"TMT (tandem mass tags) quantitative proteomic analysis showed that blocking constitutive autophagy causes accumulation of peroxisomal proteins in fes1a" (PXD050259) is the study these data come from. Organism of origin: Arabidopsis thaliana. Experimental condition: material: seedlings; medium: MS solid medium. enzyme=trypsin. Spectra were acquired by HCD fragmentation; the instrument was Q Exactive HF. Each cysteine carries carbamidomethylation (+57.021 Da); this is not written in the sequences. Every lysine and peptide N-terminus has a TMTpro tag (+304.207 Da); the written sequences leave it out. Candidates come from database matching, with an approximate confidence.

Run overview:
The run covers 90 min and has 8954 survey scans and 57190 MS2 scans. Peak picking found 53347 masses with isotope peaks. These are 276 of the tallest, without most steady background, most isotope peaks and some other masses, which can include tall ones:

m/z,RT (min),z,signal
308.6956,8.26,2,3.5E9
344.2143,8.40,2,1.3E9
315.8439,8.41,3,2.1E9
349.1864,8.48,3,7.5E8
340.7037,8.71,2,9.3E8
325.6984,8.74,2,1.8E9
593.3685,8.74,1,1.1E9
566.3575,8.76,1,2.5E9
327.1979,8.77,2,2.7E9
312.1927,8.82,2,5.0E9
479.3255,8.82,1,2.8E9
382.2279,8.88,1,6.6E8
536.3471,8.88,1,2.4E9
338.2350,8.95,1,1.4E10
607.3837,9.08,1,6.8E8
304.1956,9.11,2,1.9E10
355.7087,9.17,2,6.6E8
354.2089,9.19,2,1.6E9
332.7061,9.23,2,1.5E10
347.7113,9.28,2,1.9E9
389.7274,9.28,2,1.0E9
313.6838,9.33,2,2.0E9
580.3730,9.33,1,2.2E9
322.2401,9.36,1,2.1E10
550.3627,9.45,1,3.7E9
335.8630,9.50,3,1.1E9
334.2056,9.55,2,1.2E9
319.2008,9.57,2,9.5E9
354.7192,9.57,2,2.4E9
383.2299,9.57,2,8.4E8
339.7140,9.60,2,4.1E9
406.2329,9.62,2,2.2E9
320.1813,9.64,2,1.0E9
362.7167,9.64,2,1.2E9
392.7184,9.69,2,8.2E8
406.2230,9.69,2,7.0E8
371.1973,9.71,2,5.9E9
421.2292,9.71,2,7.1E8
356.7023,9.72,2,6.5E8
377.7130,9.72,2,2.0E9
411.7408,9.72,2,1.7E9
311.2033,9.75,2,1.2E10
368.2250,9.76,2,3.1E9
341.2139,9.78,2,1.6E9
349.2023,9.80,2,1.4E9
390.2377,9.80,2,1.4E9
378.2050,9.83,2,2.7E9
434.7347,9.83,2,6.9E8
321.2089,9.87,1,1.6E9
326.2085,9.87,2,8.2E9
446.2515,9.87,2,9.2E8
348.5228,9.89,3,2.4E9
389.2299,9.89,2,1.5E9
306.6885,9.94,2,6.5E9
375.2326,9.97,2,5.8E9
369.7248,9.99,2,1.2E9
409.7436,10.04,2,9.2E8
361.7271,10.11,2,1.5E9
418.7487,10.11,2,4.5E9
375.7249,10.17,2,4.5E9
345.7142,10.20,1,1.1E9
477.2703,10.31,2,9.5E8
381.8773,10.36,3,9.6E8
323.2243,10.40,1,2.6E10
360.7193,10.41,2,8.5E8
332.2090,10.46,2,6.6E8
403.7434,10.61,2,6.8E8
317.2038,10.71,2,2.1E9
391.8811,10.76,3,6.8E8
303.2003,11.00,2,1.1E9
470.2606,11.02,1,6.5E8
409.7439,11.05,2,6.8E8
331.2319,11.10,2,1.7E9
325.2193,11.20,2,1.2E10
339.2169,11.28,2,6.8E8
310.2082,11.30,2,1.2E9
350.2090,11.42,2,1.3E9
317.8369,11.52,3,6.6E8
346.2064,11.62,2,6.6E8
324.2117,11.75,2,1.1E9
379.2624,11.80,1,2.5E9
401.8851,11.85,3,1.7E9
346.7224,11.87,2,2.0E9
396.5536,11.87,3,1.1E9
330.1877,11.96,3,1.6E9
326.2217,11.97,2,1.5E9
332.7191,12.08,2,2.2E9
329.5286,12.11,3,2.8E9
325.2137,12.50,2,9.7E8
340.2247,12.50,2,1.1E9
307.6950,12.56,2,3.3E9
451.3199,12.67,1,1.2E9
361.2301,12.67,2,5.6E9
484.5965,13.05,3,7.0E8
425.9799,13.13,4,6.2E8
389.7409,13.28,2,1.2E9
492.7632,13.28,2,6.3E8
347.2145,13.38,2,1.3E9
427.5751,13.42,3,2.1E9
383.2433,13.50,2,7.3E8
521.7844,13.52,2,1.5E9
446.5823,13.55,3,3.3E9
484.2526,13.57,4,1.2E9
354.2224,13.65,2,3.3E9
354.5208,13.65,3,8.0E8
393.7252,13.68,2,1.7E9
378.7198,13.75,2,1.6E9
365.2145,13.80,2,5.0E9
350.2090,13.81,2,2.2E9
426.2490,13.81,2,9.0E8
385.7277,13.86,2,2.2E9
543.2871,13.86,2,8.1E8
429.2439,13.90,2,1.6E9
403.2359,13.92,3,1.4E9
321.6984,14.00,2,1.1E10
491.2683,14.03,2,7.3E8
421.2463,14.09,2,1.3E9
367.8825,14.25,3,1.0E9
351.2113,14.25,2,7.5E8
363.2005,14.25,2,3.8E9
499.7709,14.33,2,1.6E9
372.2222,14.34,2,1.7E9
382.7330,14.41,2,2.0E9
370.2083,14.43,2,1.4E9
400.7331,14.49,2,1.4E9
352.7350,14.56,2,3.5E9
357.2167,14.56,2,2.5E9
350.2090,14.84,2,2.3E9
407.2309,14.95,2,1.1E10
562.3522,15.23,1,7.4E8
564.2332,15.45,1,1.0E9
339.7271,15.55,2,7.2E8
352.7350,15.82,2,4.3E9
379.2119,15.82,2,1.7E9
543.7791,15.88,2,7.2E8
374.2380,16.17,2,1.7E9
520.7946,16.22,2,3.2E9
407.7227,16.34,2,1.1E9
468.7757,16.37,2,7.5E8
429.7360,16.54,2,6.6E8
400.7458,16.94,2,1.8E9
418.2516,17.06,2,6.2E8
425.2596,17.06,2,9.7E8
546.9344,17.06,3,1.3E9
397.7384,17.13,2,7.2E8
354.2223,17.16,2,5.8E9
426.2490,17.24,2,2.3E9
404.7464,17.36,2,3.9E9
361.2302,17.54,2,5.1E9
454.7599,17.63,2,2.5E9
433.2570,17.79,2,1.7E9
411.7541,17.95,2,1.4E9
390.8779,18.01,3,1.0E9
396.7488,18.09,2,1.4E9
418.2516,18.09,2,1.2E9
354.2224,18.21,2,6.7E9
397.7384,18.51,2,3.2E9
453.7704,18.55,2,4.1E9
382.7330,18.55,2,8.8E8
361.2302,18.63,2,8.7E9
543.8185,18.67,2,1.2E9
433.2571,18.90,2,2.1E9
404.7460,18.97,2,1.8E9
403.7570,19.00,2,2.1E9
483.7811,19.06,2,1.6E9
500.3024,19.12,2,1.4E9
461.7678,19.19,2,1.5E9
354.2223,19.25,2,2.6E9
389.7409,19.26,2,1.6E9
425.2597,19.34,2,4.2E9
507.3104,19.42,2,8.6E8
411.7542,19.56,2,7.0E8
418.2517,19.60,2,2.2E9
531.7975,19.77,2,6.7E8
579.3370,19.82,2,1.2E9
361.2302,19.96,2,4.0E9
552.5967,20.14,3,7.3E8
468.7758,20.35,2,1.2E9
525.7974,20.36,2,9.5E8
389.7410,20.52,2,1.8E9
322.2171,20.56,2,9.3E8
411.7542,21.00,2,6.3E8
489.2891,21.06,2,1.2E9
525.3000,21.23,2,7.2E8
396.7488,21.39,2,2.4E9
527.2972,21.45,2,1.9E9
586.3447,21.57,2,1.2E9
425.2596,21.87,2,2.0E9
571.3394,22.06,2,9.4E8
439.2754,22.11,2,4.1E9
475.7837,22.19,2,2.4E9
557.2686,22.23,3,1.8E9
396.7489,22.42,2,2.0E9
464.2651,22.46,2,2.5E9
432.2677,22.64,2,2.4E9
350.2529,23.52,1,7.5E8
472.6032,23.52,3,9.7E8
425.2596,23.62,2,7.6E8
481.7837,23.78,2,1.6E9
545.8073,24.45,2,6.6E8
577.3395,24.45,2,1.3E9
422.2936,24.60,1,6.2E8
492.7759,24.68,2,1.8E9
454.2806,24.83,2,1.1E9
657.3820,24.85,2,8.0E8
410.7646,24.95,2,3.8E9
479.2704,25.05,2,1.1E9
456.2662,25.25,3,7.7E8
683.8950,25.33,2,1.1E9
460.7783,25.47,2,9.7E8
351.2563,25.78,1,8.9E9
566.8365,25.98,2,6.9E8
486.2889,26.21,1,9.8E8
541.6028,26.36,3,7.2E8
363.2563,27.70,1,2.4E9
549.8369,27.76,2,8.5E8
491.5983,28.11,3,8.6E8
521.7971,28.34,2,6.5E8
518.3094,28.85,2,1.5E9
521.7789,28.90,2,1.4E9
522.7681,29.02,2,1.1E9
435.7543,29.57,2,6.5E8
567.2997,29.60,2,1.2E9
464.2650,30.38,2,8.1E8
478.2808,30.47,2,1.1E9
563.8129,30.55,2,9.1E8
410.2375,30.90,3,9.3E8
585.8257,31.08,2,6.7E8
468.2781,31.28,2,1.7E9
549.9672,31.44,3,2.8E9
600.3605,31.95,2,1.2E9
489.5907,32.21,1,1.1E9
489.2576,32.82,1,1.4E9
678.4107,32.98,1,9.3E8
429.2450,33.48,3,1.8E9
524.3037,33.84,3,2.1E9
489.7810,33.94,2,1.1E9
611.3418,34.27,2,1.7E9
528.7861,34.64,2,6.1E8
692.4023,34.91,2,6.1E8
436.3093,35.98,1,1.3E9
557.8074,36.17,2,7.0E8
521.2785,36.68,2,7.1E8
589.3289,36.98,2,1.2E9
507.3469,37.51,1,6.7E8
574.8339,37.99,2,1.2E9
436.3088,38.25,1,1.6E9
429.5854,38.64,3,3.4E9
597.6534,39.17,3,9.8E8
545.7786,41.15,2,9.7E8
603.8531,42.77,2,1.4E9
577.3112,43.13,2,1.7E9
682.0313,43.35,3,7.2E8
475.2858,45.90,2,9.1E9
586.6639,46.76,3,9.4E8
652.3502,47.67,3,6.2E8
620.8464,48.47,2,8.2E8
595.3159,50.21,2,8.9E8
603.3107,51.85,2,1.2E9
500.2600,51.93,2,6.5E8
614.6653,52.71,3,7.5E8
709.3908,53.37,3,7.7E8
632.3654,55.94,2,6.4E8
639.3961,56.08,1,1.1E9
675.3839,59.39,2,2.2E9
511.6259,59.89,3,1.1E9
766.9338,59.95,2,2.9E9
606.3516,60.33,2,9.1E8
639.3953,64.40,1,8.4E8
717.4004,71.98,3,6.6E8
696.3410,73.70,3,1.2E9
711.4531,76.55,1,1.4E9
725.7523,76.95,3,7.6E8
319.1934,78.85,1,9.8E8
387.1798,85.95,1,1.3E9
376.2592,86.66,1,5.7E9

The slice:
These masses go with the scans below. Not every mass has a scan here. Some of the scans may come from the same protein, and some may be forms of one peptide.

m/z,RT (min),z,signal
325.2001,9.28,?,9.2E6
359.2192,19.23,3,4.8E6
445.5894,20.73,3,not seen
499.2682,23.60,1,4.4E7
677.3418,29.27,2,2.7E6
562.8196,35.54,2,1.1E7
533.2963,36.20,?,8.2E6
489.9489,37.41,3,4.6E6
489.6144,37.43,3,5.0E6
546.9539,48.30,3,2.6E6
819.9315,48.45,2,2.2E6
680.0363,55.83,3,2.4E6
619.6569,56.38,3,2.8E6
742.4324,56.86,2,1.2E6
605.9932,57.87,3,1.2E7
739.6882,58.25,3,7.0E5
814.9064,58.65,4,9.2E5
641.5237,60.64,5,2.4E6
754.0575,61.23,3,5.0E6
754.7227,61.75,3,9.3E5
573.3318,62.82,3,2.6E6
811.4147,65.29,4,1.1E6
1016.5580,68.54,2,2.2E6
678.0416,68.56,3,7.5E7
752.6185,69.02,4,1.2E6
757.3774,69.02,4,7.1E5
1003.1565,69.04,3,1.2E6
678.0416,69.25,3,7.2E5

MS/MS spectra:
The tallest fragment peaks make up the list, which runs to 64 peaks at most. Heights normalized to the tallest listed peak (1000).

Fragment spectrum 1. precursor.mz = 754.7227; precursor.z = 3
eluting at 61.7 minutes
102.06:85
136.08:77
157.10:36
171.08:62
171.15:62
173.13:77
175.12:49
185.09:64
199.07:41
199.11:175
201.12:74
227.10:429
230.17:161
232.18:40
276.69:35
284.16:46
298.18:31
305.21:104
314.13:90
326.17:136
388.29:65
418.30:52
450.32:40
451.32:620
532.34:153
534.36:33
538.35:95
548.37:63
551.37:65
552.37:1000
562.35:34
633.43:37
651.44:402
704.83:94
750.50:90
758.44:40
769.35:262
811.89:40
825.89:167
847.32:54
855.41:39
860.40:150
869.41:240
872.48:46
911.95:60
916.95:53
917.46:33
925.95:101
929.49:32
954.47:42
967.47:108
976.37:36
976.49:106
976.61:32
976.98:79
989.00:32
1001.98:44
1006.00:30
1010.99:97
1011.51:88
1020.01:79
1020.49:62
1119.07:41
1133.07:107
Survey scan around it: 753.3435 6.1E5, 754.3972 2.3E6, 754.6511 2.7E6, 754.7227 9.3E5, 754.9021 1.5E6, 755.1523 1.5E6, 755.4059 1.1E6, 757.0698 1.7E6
Annotation:
ion	m/z
y1	451.32
y2	538.35
y3	651.44
b1	418.30
b2	532.34
b4	758.44
b5	872.48
y3-H2O	633.43
imm E	102.06
imm Y	136.08
cleaved tag	305.21
Match: LNPENYEN(deam)DSELSK with an M+1 precursor
Reliability: 0.60
Alternatives: LNPENYENDSELSK with an M+2 precursor (confidence 0.25)
A deamidated peptide is hard to tell from a heavier isotope of the unmodified one.
From: Acireductone dioxygenase 4 (ARD4, Q8H185)

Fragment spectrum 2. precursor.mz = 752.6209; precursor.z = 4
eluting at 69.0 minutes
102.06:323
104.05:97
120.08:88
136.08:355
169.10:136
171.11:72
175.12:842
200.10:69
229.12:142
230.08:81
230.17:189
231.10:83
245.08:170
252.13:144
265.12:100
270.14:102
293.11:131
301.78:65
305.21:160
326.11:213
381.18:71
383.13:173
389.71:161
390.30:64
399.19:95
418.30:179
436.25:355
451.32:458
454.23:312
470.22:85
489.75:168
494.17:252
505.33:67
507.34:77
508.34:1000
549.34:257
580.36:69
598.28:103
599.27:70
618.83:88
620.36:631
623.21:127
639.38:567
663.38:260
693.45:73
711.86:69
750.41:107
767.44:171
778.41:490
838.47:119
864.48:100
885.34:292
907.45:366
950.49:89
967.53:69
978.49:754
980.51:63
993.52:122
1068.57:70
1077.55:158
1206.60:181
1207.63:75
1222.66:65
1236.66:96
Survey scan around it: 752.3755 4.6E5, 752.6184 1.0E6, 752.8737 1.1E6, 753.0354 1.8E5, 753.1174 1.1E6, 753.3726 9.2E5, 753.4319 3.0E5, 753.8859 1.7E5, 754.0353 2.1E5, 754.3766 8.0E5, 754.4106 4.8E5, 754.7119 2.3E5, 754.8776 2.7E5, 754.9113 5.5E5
Annotation:
ion	m/z
y1	451.32
y2	508.34
y3	639.38
y4	767.44
y5	838.47
y7	1068.57
y9	1236.66
y9^2+	618.83
b1	436.25
b2	549.34
b3	663.38
b4	778.41
b5	907.45
b6	978.49
b7	1077.55
b8	1206.60
y4-NH3	750.41
y6-NH3	950.49
PA internal	169.10
AV internal	171.11
AQ internal	200.10
VE internal	229.12
ND internal	230.08
TE internal	231.10
DE internal	245.08
TPA-H2O internal	252.13
EY-CO internal	265.12
TPA internal	270.14
EY internal	293.11
PATE internal	399.19
PATEA internal	470.22
PATEAQ internal	598.28
imm E	102.06
imm M	104.05
imm Y	136.08
cleaved tag	305.21
Match: MLNDEAVEYEDGTPATEAQMGK
Reliability: 0.99
Alternatives: none
From: Cytochrome c1 2, heme protein, mitochondrial (CYC1-2, Q9FKS5)

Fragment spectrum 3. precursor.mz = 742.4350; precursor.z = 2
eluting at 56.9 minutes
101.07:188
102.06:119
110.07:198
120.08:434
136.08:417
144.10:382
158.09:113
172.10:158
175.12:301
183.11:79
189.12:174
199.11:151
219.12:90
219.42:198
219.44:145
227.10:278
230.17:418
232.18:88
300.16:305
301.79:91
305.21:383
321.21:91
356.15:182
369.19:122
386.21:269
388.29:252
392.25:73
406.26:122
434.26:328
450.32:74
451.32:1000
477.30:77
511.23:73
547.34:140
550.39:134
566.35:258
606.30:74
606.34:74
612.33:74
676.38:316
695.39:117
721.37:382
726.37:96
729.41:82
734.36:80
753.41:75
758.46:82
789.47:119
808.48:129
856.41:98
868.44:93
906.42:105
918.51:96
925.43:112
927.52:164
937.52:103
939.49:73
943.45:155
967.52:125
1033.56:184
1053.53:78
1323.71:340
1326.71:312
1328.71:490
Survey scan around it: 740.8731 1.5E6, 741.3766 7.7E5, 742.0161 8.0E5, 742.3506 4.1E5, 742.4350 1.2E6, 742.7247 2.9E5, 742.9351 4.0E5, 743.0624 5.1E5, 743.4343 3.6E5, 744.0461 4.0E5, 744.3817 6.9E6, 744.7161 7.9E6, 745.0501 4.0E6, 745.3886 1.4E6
Annotation:
ion	m/z
y1	451.32
y2	566.35
y3	695.39
y4	808.48
y5	937.52
b1	434.26
b2	547.34
b3	676.38
b4	789.47
b5	918.51
a1	406.26
imm E	102.06
cleaved tag	305.21
Match: ELELEDK
Reliability: 0.30
Alternatives: ELEIEDK (confidence 0.30); EIEIEDK (confidence 0.30)
Mass alone cannot separate the I and L versions.
From: Probable protein arginine N-methyltransferase 6 (PRMT6, Q08A71)

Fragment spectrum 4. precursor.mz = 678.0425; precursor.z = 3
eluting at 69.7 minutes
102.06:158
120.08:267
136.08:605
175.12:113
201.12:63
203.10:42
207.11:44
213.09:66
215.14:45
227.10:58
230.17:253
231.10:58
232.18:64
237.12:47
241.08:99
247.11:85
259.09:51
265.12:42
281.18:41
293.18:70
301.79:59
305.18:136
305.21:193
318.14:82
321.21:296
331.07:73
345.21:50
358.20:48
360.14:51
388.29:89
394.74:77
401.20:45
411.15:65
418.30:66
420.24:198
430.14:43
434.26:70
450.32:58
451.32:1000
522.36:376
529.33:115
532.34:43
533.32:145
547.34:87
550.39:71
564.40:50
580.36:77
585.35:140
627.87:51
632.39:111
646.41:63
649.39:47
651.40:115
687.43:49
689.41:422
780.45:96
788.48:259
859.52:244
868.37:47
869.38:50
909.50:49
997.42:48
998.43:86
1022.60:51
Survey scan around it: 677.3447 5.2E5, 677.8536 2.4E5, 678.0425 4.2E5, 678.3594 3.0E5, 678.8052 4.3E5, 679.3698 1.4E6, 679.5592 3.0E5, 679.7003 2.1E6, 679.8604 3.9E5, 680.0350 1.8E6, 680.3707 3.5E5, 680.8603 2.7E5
Annotation:
ion	m/z
y1	451.32
y2	522.36
y3	651.40
y4	780.45
y5	909.50
b1	420.24
b2	533.32
b3	632.39
b4	689.41
b5	788.48
b6	859.52
TE-CO internal	203.10
TE-H2O internal	213.09
TE internal	231.10
YT-CO internal	237.12
EE-H2O internal	241.08
YT-H2O internal	247.11
EE internal	259.09
YT internal	265.12
TEE internal	360.14
imm E	102.06
imm Y	136.08
cleaved tag	305.21
Match: DLVGVAYTEEEAK
Reliability: 0.99
Alternatives: none
From: Cytochrome c1 2, heme protein, mitochondrial (CYC1-2, Q9FKS5) (or a close relative)

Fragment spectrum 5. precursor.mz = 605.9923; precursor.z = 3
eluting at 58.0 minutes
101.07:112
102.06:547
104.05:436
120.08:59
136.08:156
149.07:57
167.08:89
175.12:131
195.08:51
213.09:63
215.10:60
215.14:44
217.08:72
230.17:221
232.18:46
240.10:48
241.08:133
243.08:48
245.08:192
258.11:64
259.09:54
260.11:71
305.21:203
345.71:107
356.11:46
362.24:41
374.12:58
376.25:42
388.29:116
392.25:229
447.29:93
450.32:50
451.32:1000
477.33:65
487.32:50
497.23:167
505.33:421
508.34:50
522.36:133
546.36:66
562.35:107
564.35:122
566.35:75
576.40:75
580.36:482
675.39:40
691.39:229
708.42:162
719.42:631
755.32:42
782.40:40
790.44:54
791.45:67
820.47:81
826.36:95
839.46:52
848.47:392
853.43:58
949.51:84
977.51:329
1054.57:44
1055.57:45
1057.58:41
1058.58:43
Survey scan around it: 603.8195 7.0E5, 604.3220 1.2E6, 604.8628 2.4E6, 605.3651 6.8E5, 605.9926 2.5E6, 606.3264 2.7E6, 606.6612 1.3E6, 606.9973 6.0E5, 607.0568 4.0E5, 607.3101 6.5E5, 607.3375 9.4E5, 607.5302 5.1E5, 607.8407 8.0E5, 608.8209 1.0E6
Annotation:
ion	m/z
y1	451.32
y2	580.36
y3	708.42
y4	839.46
b1	392.25
b2	505.33
b4	719.42
b5	848.47
b6	977.51
y2-H2O	562.35
y3-NH3	691.39
y3-H2O^2+	345.71
b2-H2O	487.32
a2	477.33
a3	576.40
a5	820.47
a6	949.51
VD internal	215.10
DE-CO internal	217.08
QE-H2O internal	240.10
EE-H2O internal	241.08
DE internal	245.08
QE internal	258.11
EE internal	259.09
MQ internal	260.11
DEE-H2O internal	356.11
DEE internal	374.12
imm Q	101.07
imm E	102.06
imm M	104.05
cleaved tag	305.21
Match: SLVDEEMQEK
Reliability: 0.99
Alternatives: none
From: 2-oxoglutarate (2OG) and Fe(II)-dependent oxygenase superfamily protein (C24_LOCUS24868, A0A5S9YC64)

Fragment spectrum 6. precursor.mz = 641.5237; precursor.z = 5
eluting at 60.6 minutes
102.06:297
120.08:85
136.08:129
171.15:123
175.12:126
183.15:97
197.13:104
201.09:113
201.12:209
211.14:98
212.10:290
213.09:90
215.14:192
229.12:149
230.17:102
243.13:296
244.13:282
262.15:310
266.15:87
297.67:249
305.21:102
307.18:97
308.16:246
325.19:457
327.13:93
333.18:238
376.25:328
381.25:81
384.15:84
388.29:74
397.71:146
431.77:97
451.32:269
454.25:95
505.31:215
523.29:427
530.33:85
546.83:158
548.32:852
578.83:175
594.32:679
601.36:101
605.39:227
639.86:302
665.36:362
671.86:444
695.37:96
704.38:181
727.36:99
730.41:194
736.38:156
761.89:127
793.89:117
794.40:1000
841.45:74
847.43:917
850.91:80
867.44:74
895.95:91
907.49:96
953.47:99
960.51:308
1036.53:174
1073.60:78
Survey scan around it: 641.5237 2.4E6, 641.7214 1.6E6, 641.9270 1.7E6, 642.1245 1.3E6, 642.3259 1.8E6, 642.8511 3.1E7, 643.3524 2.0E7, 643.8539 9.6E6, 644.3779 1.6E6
Annotation:
ion	m/z
y1	451.32
y3	605.39
y4^2+	381.25
y5^2+	431.77
y6^2+	505.31
y7^2+	578.83
y9^2+	671.86
y10^2+	736.38
y11^2+	793.89
y12^2+	850.91
b1	376.25
b2	523.29
b3	594.32
b4	665.36
b5	794.40
b6	907.49
b7	1036.53
y7-CH4SO^2+	546.83
y9-CH4SO^2+	639.86
y10-CH4SO^2+	704.38
y11-CH4SO^2+	761.89
b3-CH4SO	530.33
b4-CH4SO	601.36
b5-CH4SO	730.41
PND internal	327.13
DGPN internal	384.15
imm E	102.06
imm F	120.08
cleaved tag	305.21
Match: AM(ox)AAEIEVVDGPNDEGEM(ox)FTRPGK
Reliability: 0.99
Alternatives: none
From: Cytochrome c1 2, heme protein, mitochondrial (CYC1-2, Q9FKS5) (or a close relative)

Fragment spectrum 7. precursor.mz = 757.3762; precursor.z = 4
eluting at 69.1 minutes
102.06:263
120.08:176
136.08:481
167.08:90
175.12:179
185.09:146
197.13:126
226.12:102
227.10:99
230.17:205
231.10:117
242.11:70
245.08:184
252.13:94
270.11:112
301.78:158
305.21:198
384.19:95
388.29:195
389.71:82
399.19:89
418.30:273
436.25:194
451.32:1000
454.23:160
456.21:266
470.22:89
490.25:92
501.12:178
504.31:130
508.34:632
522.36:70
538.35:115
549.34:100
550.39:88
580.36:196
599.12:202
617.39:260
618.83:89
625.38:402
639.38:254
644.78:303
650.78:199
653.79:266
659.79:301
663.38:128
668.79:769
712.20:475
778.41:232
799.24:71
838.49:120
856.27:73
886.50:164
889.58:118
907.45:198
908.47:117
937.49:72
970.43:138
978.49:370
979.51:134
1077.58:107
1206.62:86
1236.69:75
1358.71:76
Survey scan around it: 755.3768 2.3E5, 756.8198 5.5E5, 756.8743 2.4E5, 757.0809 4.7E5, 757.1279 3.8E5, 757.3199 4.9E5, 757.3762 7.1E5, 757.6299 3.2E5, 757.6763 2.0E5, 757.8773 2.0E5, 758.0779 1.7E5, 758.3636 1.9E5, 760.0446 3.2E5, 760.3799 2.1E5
Annotation:
ion	m/z
y1	451.32
y2	508.34
b1	436.25
b2	549.34
b3	663.38
b4	778.41
b5	907.45
b6	978.49
PATE internal	399.19
PATEA internal	470.22
imm E	102.06
imm Y	136.08
cleaved tag	305.21
Match: MLNDEAVEYEDGTPATEAQM(ox)GK with an M+3 precursor
Reliability: 0.65
Alternatives: MLNDEAVEYEDGTP(ox)ATEAQMGK with an M+3 precursor (confidence 0.25)
The fragments leave the site open.
From: Cytochrome c1 2, heme protein, mitochondrial (CYC1-2, Q9FKS5)

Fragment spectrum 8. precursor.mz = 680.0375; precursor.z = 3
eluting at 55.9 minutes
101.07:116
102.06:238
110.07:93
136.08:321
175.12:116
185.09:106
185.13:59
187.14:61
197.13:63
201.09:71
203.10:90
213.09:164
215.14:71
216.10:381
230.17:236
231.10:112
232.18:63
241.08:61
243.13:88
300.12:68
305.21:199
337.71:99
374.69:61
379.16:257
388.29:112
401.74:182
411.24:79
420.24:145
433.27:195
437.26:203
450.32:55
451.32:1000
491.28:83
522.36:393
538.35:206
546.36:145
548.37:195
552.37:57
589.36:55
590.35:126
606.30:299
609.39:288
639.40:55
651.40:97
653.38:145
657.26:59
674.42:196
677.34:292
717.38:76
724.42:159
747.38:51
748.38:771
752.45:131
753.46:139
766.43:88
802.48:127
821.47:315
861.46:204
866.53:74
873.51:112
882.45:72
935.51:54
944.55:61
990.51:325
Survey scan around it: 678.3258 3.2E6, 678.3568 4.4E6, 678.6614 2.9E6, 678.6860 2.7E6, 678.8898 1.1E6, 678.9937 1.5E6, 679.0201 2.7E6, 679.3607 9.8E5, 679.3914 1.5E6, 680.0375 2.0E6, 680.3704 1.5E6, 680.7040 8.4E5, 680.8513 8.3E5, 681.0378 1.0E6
Annotation:
ion	m/z
y1	451.32
y2	522.36
y3	609.39
y4	724.42
y5	821.47
y5^2+	411.24
y6	935.51
b1	420.24
b2	491.28
b3	606.30
b4	677.34
b5	748.38
b6	861.46
b7	990.51
PD-CO internal	185.09
AL internal	185.13
PD internal	213.09
LE-CO internal	215.14
LE internal	243.13
PDS internal	300.12
imm E	102.06
cleaved tag	305.21
Match: DAN(deam)AALEINPDSAK
Reliability: 0.99
Alternatives: none
From: FAM10 family protein At4g22670 (At4g22670, Q93YR3)

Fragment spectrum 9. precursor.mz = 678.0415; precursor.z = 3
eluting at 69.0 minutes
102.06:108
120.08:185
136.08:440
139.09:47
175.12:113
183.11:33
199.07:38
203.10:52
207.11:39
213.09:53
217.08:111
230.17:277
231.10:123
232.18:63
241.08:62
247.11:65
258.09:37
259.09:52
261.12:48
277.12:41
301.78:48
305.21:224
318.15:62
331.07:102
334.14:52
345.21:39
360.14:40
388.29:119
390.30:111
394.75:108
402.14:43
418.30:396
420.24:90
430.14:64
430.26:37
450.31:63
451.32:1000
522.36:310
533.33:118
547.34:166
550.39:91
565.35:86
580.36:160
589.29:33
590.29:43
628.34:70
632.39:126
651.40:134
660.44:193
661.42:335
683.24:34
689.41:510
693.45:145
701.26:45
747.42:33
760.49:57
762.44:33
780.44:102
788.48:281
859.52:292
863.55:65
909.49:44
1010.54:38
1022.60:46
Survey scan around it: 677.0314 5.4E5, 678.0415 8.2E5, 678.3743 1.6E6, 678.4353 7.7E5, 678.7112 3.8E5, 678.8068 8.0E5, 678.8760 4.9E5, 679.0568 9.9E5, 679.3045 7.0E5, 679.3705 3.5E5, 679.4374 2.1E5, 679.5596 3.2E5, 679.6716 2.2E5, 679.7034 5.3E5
Same precursor as scan 4. Shared peaks include that scan's b4, b5, b6, y1, y2, y3, y4 and y5.
Annotation:
ion	m/z
y1	451.32
y2	522.36
y3	651.40
y4	780.44
y5	909.49
b1	420.24
b2	533.33
b3	632.39
b4	689.41
b5	788.48
b6	859.52
y4-H2O	762.44
a4	661.42
a5	760.49
TE-CO internal	203.10
TE-H2O internal	213.09
TE internal	231.10
EE-H2O internal	241.08
EE internal	259.09
TEE internal	360.14
imm E	102.06
imm Y	136.08
cleaved tag	305.21
Match: DLVGVAYTEEEAK
Reliability: 0.99
Alternatives: none
From: Cytochrome c1 2, heme protein, mitochondrial (CYC1-2, Q9FKS5) (or a close relative)

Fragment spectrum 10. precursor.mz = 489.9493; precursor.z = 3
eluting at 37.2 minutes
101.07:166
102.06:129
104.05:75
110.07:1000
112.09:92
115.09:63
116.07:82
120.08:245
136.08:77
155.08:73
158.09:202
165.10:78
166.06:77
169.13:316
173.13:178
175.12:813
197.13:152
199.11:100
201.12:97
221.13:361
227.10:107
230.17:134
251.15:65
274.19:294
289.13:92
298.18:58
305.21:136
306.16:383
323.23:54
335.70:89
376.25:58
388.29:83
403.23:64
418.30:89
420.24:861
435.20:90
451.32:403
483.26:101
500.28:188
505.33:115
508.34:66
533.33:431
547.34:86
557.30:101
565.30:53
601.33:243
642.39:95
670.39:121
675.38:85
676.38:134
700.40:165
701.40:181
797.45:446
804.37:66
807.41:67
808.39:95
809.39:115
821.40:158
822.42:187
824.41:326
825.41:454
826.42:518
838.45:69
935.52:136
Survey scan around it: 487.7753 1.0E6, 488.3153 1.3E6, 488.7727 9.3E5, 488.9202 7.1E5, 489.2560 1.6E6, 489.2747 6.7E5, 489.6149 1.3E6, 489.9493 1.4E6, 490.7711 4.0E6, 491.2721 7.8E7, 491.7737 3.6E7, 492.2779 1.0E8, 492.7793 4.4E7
Annotation:
ion	m/z
y1	175.12
y2	274.19
y3	403.23
y4	500.28
y5	601.33
y6	700.40
y7	797.45
b1	420.24
b2	533.33
b3	670.39
b3^2+	335.70
y1-NH3	158.09
y4-NH3	483.26
a2	505.33
a3	642.39
PV-CO internal	169.13
VT-CO internal	173.13
PV internal	197.13
TP internal	199.11
VT internal	201.12
PE internal	227.10
IH internal	251.15
PVT internal	298.18
imm E	102.06
imm H	110.07
imm R-NH3	112.09
cleaved tag	305.21
y6 M+1	701.40
Match: DIHPVTPEVR with an M+1 precursor
Reliability: 0.99
Alternatives: none
From: NADH dehydrogenase [ubiquinone] 1 alpha subcomplex assembly factor 3 (AT9943_LOCUS9429, A0A5S9X6Y2)

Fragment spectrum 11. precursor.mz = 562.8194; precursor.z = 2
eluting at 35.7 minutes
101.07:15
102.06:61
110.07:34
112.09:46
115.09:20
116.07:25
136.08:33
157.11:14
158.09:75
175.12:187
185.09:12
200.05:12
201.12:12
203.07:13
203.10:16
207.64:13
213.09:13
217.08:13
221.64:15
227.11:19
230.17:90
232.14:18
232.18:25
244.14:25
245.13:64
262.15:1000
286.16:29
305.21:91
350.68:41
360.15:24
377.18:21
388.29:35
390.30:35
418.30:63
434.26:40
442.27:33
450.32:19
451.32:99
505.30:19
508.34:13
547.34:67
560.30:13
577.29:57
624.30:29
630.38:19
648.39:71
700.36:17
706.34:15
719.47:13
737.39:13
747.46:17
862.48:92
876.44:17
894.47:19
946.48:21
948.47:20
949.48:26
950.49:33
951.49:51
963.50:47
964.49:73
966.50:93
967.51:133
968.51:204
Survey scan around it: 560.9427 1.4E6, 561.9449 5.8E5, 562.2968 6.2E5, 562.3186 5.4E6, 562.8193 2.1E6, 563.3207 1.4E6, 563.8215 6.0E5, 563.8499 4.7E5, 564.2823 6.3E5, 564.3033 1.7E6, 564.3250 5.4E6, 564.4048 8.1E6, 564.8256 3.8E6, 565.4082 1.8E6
Annotation:
ion	m/z
y1	175.12
y2	262.15
y3	377.18
y5	577.29
y6	706.34
b1	418.30
b2	547.34
b3	648.39
b4	747.46
b5	862.48
y1-H2O	157.11
y1-NH3	158.09
y2-H2O	244.14
y2-NH3	245.13
y3-NH3	360.15
b3-H2O	630.38
a1	390.30
a4	719.47
TV internal	201.12
DS internal	203.07
imm E	102.06
imm R-NH3	112.09
cleaved tag	305.21
Match: LETVDSR with an M+1 precursor
Reliability: 0.99
Alternatives: none
From: NADH dehydrogenase [ubiquinone] 1 alpha subcomplex assembly factor 3 (AT9943_LOCUS9429, A0A5S9X6Y2)

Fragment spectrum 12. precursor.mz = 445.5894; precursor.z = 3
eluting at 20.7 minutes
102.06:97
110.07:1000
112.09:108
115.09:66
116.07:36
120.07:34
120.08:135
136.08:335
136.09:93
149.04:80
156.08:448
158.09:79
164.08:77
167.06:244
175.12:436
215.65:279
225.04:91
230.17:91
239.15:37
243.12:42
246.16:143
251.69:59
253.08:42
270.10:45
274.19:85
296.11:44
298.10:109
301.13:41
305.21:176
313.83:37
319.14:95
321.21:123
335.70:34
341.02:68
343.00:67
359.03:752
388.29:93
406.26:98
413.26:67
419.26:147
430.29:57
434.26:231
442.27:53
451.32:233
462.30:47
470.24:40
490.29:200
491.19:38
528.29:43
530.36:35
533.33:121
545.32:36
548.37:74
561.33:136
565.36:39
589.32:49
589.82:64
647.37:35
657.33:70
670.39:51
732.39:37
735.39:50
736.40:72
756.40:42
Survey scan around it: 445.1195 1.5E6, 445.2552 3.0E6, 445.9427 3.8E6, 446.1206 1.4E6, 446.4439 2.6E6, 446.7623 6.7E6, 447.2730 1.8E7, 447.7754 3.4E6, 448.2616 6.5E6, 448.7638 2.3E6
Annotation:
ion	m/z
y1	175.12
y3	430.29
y3^2+	215.65
y4	545.32
b1	419.26
b2	490.29
b3	561.33
y1-NH3	158.09
y3-NH3	413.26
y4-NH3	528.29
y5-NH3	657.33
y6-NH3	756.40
a2	462.30
imm E	102.06
imm R-NH3	112.09
cleaved tag	305.21
Match: NAAVEDVRR with an M+1 precursor
Reliability: 0.99
Alternatives: none
From: hypothetical protein (AT9943_LOCUS15222, A0A7G2EZJ7)

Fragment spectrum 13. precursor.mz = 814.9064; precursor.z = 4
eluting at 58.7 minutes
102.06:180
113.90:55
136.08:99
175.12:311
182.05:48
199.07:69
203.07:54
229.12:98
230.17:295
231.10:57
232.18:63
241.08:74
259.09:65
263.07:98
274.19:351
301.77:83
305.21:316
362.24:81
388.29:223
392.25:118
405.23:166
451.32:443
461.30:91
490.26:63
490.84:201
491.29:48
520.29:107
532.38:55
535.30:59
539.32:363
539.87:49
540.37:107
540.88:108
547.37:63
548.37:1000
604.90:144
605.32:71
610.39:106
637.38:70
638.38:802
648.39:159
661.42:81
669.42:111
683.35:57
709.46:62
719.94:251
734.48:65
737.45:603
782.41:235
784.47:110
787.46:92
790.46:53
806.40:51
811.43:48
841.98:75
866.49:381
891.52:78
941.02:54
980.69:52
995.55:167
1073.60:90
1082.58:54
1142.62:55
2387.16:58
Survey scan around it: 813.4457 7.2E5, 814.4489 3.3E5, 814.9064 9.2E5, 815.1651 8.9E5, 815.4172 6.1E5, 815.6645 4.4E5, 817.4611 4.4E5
Annotation:
ion	m/z
y1	451.32
y2	548.37
y3^2+	490.84
y4^2+	540.37
y5^2+	604.90
y6^2+	669.42
y7^2+	719.94
y8^2+	784.47
y9^2+	841.98
b1	392.25
b2	539.32
b3	638.38
b4	737.45
b5	866.49
a3	610.39
a4	709.46
SD internal	203.07
VE internal	229.12
ET internal	231.10
EE-H2O internal	241.08
EE internal	259.09
DM(ox) internal	263.07
VK internal	532.38
EVK internal	661.42
EEVK internal	790.46
imm E	102.06
cleaved tag	305.21
y4^2+ M+1	540.88
Match: SFVVEESDDDM(ox)DETEEVKPK
Reliability: 0.90
Alternatives: none
From: FAM10 family protein At4g22670 (At4g22670, Q93YR3)

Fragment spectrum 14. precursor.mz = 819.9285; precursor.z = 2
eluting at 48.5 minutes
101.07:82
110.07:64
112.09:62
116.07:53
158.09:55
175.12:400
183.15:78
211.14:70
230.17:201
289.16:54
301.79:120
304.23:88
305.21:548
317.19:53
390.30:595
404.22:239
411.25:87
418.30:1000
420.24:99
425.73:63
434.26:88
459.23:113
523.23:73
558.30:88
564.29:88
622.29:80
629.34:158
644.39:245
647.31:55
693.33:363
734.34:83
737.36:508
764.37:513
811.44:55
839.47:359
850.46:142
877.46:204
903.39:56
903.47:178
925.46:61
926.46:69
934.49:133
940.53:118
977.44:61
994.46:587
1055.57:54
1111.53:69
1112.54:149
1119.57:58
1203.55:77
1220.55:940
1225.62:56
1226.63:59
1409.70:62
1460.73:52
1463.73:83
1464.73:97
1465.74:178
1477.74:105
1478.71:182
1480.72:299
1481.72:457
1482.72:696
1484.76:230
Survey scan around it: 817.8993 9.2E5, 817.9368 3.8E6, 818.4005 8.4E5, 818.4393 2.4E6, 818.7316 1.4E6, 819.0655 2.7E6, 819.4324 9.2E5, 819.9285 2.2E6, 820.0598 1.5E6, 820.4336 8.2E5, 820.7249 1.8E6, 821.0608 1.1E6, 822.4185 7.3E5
Annotation:
ion	m/z
y1	175.12
y3	317.19
y4	404.22
y6	647.31
y7	734.34
y9	994.46
y11	1220.55
b1	418.30
b3	644.39
b11	1463.73
y1-NH3	158.09
a1	390.30
imm R-NH3	112.09
cleaved tag	305.21
b11 M+1	1464.73
Match: LPEPYSNESAAR with an M+1 precursor
Reliability: 0.99
Alternatives: none
From: Cytochrome c1 2, heme protein, mitochondrial (CYC1-2, Q9FKS5)

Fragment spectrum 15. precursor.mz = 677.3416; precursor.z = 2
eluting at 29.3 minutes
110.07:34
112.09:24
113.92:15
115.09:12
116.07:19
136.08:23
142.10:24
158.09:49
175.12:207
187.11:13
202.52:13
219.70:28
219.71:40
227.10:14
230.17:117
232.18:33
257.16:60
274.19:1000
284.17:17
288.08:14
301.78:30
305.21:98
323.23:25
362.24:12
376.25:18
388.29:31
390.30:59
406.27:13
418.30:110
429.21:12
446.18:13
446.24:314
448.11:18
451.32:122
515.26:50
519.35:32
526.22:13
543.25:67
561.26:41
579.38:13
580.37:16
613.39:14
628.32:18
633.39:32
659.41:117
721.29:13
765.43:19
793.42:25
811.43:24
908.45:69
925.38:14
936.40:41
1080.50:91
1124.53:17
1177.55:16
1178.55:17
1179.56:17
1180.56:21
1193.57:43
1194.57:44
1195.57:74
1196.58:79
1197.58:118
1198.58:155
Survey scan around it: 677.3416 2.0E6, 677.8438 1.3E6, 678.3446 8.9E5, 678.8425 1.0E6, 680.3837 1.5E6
Annotation:
ion	m/z
y1	175.12
y2	274.19
y4	446.24
y5	561.26
y6	721.29
b1	418.30
b2	519.35
b3	633.39
b4	793.42
b5	908.45
b7	1080.50
b8	1179.56
y1-NH3	158.09
y2-NH3	257.16
y4-NH3	429.21
y5-H2O	543.25
a1	390.30
a4	765.43
N(deam)GD internal	288.08
CN(deam)GD internal	448.11
imm R-NH3	112.09
cleaved tag	305.21
b8 M+1	1180.56
Match: ITNCN(deam)GDVR
Reliability: 0.99
Alternatives: none
From: Xanthine dehydrogenase 1 (XDH1, Q8GUQ8)

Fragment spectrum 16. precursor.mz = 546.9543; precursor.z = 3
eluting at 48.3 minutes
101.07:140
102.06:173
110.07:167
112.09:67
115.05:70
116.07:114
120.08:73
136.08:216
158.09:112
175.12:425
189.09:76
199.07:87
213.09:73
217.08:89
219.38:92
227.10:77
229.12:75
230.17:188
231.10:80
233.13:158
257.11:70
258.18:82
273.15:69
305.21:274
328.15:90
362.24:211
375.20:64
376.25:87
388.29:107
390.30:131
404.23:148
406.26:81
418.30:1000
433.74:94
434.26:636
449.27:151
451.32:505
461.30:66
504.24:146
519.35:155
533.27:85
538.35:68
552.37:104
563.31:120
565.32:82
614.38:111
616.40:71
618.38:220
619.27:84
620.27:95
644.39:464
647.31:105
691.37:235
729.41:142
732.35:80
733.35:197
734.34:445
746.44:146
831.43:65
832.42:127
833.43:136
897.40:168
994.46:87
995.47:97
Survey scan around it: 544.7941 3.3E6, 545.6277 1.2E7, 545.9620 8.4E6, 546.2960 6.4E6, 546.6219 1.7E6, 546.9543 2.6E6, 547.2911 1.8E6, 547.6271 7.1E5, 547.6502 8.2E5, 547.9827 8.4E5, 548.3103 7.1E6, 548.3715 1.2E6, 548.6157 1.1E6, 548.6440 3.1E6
Annotation:
ion	m/z
y1	175.12
y4	404.23
y5	533.27
y6	647.31
y7	734.34
y8	897.40
y9	994.46
b1	418.30
b3	644.39
y1-NH3	158.09
a1	390.30
a3	616.40
imm E	102.06
imm R-NH3	112.09
imm Y	136.08
cleaved tag	305.21
y9 M+1	995.47
Match: LPEPYSNESAAR with an M+1 precursor
Reliability: 0.99
Alternatives: none
From: Cytochrome c1 2, heme protein, mitochondrial (CYC1-2, Q9FKS5)

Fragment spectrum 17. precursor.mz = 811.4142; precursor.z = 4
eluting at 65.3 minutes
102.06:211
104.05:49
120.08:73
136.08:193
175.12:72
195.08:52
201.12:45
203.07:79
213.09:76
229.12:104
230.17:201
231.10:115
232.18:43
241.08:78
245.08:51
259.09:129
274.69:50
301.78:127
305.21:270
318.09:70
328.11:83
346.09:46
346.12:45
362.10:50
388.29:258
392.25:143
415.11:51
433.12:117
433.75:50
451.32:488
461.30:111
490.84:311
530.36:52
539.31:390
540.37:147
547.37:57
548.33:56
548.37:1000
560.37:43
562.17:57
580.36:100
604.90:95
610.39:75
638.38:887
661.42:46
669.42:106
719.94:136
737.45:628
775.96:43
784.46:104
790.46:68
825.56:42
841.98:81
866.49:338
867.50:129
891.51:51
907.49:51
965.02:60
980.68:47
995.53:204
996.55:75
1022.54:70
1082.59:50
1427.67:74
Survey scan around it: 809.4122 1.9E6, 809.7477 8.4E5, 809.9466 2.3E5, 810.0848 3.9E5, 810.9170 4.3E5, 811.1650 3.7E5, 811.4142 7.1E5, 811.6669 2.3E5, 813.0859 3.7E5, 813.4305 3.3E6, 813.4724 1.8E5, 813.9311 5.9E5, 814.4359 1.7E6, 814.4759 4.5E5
Annotation:
ion	m/z
y1	451.32
y2	548.37
y2^2+	274.69
y3	980.68
y3^2+	490.84
y4^2+	540.37
y5^2+	604.90
y6^2+	669.42
y7^2+	719.94
y8^2+	784.46
y9^2+	841.98
y10^2+	907.49
y11^2+	965.02
y12^2+	1022.54
b1	392.25
b2	539.31
b3	638.38
b4	737.45
b5	866.49
b6	995.53
b7	1082.59
y2-H2O	530.36
y8-NH3^2+	775.96
a3	610.39
VE-CO internal	201.12
SD internal	203.07
ET-H2O internal	213.09
VE internal	229.12
ET internal	231.10
EE-H2O internal	241.08
DE internal	245.08
EE internal	259.09
SDD internal	318.09
EES-H2O internal	328.11
DDD internal	346.09
EES internal	346.12
DDM internal	362.10
SDDD internal	433.12
EVK internal	661.42
EEVK internal	790.46
imm E	102.06
imm M	104.05
imm F	120.08
cleaved tag	305.21
Match: SFVVEESDDDMDETEEVKPK with an M+2 precursor
Reliability: 0.99
Alternatives: none
From: FAM10 family protein At4g22670 (At4g22670, Q93YR3)

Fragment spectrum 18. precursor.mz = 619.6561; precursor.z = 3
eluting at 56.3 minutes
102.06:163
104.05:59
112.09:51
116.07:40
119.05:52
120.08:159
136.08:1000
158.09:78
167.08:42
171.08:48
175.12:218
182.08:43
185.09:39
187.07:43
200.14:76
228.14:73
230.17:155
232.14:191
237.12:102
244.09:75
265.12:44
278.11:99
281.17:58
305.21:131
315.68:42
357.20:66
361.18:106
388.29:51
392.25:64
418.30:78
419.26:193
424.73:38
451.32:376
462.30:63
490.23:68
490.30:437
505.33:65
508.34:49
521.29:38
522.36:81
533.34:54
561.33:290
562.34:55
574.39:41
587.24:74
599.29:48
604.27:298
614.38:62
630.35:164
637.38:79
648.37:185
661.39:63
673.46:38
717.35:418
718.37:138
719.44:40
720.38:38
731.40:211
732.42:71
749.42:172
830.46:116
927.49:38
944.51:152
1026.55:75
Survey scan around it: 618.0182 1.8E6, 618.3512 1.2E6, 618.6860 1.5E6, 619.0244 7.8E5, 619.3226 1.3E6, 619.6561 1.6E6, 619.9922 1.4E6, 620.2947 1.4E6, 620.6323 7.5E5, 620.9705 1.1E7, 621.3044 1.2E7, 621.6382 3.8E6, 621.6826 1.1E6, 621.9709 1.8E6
Annotation:
ion	m/z
y1	175.12
y2	232.14
y3	361.18
y5	604.27
y6	717.35
b1	419.26
b2	490.30
b3	561.33
b4	648.37
b5	749.42
y1-NH3	158.09
y5-NH3	587.24
b4-H2O	630.35
b5-H2O	731.40
a2	462.30
a3	533.34
EG internal	187.07
NI-CO internal	200.14
NI internal	228.14
TY-CO internal	237.12
NE internal	244.09
TY internal	265.12
YN internal	278.11
imm E	102.06
imm R-NH3	112.09
imm Y	136.08
cleaved tag	305.21
Match: NAASTYNILNEEGR with an M+1 precursor
Reliability: 0.99
Alternatives: none
From: NADH dehydrogenase [ubiquinone] 1 alpha subcomplex assembly factor 3 (AT9943_LOCUS9429, A0A5S9X6Y2)

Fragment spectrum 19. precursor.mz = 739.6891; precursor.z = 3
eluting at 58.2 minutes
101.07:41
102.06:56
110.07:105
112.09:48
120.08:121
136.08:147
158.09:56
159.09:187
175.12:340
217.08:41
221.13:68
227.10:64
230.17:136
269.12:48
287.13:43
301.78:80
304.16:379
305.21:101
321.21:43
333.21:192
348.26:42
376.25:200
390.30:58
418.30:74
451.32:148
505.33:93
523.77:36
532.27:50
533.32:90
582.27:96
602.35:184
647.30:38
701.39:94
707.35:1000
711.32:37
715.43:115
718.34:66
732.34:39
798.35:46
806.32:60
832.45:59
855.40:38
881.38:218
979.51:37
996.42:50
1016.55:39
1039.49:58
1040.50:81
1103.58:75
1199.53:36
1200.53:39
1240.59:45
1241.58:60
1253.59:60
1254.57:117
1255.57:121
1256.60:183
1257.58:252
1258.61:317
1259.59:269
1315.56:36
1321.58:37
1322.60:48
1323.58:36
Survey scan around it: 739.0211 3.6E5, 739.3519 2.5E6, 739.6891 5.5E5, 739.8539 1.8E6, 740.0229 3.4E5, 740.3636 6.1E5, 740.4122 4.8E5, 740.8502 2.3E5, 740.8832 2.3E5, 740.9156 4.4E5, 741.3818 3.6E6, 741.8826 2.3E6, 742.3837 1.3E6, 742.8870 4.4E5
Annotation:
ion	m/z
y1	175.12
y2	304.16
y4	532.27
y5	647.30
y6	718.34
y7	855.40
y9	1039.49
y10	1199.53
b1	376.25
b3	602.35
b4	715.43
b6	1016.55
y1-NH3	158.09
y2-NH3	287.13
y13-H2O^2+	798.35
a1	348.26
imm E	102.06
imm H	110.07
imm R-NH3	112.09
imm W	159.09
cleaved tag	305.21
y9 M+1	1040.50
y10 M+1	1200.53
Match: APELWDCPSHADIDER with an M+2 precursor
Reliability: 0.99
Alternatives: none
From: non-specific serine/threonine protein kinase (At5g08160, A0A178UQ32)

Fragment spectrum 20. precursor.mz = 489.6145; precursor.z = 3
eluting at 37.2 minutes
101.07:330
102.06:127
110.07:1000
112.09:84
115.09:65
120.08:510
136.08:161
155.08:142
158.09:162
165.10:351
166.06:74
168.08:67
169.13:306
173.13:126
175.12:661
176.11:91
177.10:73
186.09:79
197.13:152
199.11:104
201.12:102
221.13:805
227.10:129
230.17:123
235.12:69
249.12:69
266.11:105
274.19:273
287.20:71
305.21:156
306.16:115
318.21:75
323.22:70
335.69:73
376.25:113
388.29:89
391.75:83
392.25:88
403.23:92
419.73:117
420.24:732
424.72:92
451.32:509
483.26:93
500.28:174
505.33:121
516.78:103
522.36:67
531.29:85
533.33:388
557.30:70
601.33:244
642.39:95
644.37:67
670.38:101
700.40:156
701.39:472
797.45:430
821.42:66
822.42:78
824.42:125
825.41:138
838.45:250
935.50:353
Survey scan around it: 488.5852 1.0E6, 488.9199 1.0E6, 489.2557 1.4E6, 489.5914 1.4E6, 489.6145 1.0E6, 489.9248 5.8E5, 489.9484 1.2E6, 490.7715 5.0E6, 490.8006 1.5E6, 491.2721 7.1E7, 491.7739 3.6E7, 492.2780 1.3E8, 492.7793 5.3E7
Annotation:
ion	m/z
y1	175.12
y2	274.19
y3	403.23
y4	500.28
y5	601.33
y6	700.40
y7	797.45
b1	420.24
b2	533.33
b3	670.38
b3^2+	335.69
y1-NH3	158.09
y4-NH3	483.26
a1	392.25
a2	505.33
a3	642.39
imm E	102.06
imm H	110.07
imm R-NH3	112.09
cleaved tag	305.21
Match: DIHPVTPEVR
Reliability: 0.99
Alternatives: none
From: NADH dehydrogenase [ubiquinone] 1 alpha subcomplex assembly factor 3 (AT9943_LOCUS9429, A0A5S9X6Y2)

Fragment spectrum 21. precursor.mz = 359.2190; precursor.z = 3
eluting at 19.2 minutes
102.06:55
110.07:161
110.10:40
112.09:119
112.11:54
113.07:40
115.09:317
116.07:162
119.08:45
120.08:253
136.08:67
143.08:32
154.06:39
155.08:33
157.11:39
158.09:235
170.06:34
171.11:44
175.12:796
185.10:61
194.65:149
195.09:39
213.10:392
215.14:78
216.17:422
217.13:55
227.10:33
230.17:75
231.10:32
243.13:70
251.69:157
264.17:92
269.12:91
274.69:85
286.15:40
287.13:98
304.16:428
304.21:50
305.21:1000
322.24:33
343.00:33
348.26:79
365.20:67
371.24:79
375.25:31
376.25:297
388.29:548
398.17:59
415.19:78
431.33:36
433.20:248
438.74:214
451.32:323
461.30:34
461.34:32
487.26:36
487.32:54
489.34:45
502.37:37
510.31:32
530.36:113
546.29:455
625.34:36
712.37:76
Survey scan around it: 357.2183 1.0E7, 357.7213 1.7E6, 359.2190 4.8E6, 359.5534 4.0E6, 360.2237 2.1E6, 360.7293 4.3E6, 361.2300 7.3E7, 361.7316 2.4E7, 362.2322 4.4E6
Annotation: -
Match: unknown

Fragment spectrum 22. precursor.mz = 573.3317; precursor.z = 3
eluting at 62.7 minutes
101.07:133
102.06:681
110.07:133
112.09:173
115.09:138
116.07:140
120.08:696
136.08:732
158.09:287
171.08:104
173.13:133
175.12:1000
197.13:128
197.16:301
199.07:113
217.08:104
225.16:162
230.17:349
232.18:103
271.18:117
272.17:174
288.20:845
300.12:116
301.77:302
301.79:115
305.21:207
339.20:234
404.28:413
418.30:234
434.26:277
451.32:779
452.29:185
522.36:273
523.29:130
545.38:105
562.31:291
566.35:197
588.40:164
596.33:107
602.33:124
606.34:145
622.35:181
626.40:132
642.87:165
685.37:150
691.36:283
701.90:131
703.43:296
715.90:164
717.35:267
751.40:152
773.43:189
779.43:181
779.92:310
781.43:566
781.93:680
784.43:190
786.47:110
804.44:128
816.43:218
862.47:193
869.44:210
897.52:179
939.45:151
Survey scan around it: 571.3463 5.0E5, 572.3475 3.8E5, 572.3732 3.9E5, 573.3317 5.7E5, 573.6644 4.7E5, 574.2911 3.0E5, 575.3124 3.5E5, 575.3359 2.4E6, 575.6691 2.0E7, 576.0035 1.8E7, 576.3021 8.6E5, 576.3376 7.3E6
Annotation:
ion	m/z
y1	175.12
y2	288.20
y10^2+	642.87
b1	434.26
b2	562.31
b4	804.44
b9^2+	715.90
y1-NH3	158.09
y2-NH3	271.18
y5-NH3	685.37
y6-NH3	784.43
y7-NH3	897.52
imm Q	101.07
imm E	102.06
imm R-NH3	112.09
cleaved tag	305.21
Match: EQLELVREEIR
Reliability: 0.98
Alternatives: none
From: non-specific serine/threonine protein kinase (At5g08160, A0A178UQ32)

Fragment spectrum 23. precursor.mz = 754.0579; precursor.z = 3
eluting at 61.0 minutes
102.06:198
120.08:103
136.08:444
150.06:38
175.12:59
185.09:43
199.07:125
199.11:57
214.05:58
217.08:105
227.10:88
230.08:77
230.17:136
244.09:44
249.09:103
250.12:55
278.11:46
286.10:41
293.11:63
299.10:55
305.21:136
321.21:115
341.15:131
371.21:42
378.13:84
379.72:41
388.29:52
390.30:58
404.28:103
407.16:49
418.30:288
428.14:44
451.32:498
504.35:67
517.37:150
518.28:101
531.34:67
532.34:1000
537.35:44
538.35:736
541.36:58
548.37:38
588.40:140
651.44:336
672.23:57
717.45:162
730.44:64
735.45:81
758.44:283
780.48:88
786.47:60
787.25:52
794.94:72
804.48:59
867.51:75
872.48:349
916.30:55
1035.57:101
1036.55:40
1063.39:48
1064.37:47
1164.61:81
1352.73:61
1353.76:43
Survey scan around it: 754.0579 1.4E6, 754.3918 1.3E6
Annotation:
ion	m/z
y1	451.32
y2	538.35
y3	651.44
y4	780.48
y5	867.51
b1	418.30
b2	532.34
b4	758.44
b5	872.48
a1	390.30
a2	504.35
a4	730.44
SE-H2O internal	199.07
PE-CO internal	199.11
SE internal	217.08
PE internal	227.10
ND internal	230.08
EN internal	244.09
NY-CO internal	250.12
NY internal	278.11
YE internal	293.11
NPE internal	341.15
ENY internal	407.16
imm E	102.06
imm Y	136.08
cleaved tag	305.21
Match: LNPENYENDSELSK
Reliability: 0.99
Alternatives: none
From: Acireductone dioxygenase 4 (ARD4, Q8H185)

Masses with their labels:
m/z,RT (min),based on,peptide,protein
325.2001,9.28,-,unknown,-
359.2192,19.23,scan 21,unknown,-
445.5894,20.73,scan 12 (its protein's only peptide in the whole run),NAAVEDVRR with an M+1 precursor,hypothetical protein (A0A7G2EZJ7) (rests on one peptide)
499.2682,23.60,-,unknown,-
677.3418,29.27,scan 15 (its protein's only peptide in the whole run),ITNCN(deam)GDVR,XDH1 (rests on one peptide)
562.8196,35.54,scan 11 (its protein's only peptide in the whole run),LETVDSR with an M+1 precursor,NADH dehydrogenase [ubiquinone] 1 alpha subcomplex assembly factor 3 (A0A5S9X6Y2) (rests on one peptide)
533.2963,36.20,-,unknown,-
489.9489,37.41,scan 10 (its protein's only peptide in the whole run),DIHPVTPEVR with an M+1 precursor,NADH dehydrogenase [ubiquinone] 1 alpha subcomplex assembly factor 3 (A0A5S9X6Y2) (rests on one peptide)
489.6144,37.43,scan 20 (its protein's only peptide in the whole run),DIHPVTPEVR,NADH dehydrogenase [ubiquinone] 1 alpha subcomplex assembly factor 3 (A0A5S9X6Y2) (rests on one peptide)
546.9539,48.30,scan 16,LPEPYSNESAAR with an M+1 precursor,CYC1-2
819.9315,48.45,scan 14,LPEPYSNESAAR with an M+1 precursor,CYC1-2
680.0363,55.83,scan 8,DAN(deam)AALEINPDSAK,At4g22670
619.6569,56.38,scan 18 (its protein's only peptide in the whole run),NAASTYNILNEEGR with an M+1 precursor,NADH dehydrogenase [ubiquinone] 1 alpha subcomplex assembly factor 3 (A0A5S9X6Y2) (rests on one peptide)
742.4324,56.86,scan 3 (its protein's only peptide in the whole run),ELELEDK (I or L uncertain),PRMT6 (rests on one peptide)
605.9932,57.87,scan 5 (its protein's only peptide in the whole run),SLVDEEMQEK,2-oxoglutarate (2OG) and Fe(II)-dependent oxygenase superfamily protein (A0A5S9YC64) (rests on one peptide)
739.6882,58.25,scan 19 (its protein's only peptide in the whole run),APELWDCPSHADIDER with an M+2 precursor,non-specific serine/threonine protein kinase (A0A178UQ32) (rests on one peptide)
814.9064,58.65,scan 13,SFVVEESDDDM(ox)DETEEVKPK,At4g22670
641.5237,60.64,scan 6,AM(ox)AAEIEVVDGPNDEGEM(ox)FTRPGK,CYC1-2 (or a close relative)
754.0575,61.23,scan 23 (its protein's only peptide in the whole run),LNPENYENDSELSK,ARD4 (rests on one peptide)
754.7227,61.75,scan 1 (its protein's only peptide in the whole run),LNPENYEN(deam)DSELSK with an M+1 precursor (uncertain),ARD4 (rests on one peptide)
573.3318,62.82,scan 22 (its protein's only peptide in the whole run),EQLELVREEIR,non-specific serine/threonine protein kinase (A0A178UQ32) (rests on one peptide)
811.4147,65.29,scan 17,SFVVEESDDDMDETEEVKPK with an M+2 precursor,At4g22670
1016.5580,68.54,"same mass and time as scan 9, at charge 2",DLVGVAYTEEEAK,CYC1-2 (or a close relative)
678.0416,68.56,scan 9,DLVGVAYTEEEAK,CYC1-2 (or a close relative)
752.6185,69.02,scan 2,MLNDEAVEYEDGTPATEAQMGK,CYC1-2
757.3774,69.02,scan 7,MLNDEAVEYEDGTPATEAQM(ox)GK with an M+3 precursor (site uncertain),CYC1-2
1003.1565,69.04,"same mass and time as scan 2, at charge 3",MLNDEAVEYEDGTPATEAQMGK,CYC1-2
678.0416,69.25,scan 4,DLVGVAYTEEEAK,CYC1-2 (or a close relative)

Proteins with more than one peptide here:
- Scans 2, 4, 6, 7, 9, 14 and 16: 4 peptides of Cytochrome c1 2, heme protein, mitochondrial (CYC1-2, Q9FKS5). These scans cover residues 116-152, 157-168 and 229-250 of its 307 residues. 2 of the peptides could also come from a close relative.
- Scans 8, 13 and 17: 2 peptides of FAM10 family protein At4g22670 (At4g22670, Q93YR3). These scans cover residues 57-76 and 179-192 of its 441 residues.
- Scans 10, 11, 18 and 20: 3 peptides of NADH dehydrogenase [ubiquinone] 1 alpha subcomplex assembly factor 3 (AT9943_LOCUS9429, A0A5S9X6Y2). These scans cover residues 118-127 and 137-157 of its 170 residues.
- Scans 19 and 22: 2 peptides of non-specific serine/threonine protein kinase (At5g08160, A0A178UQ32). These scans cover residues 88-98 and 243-258 of its 347 residues.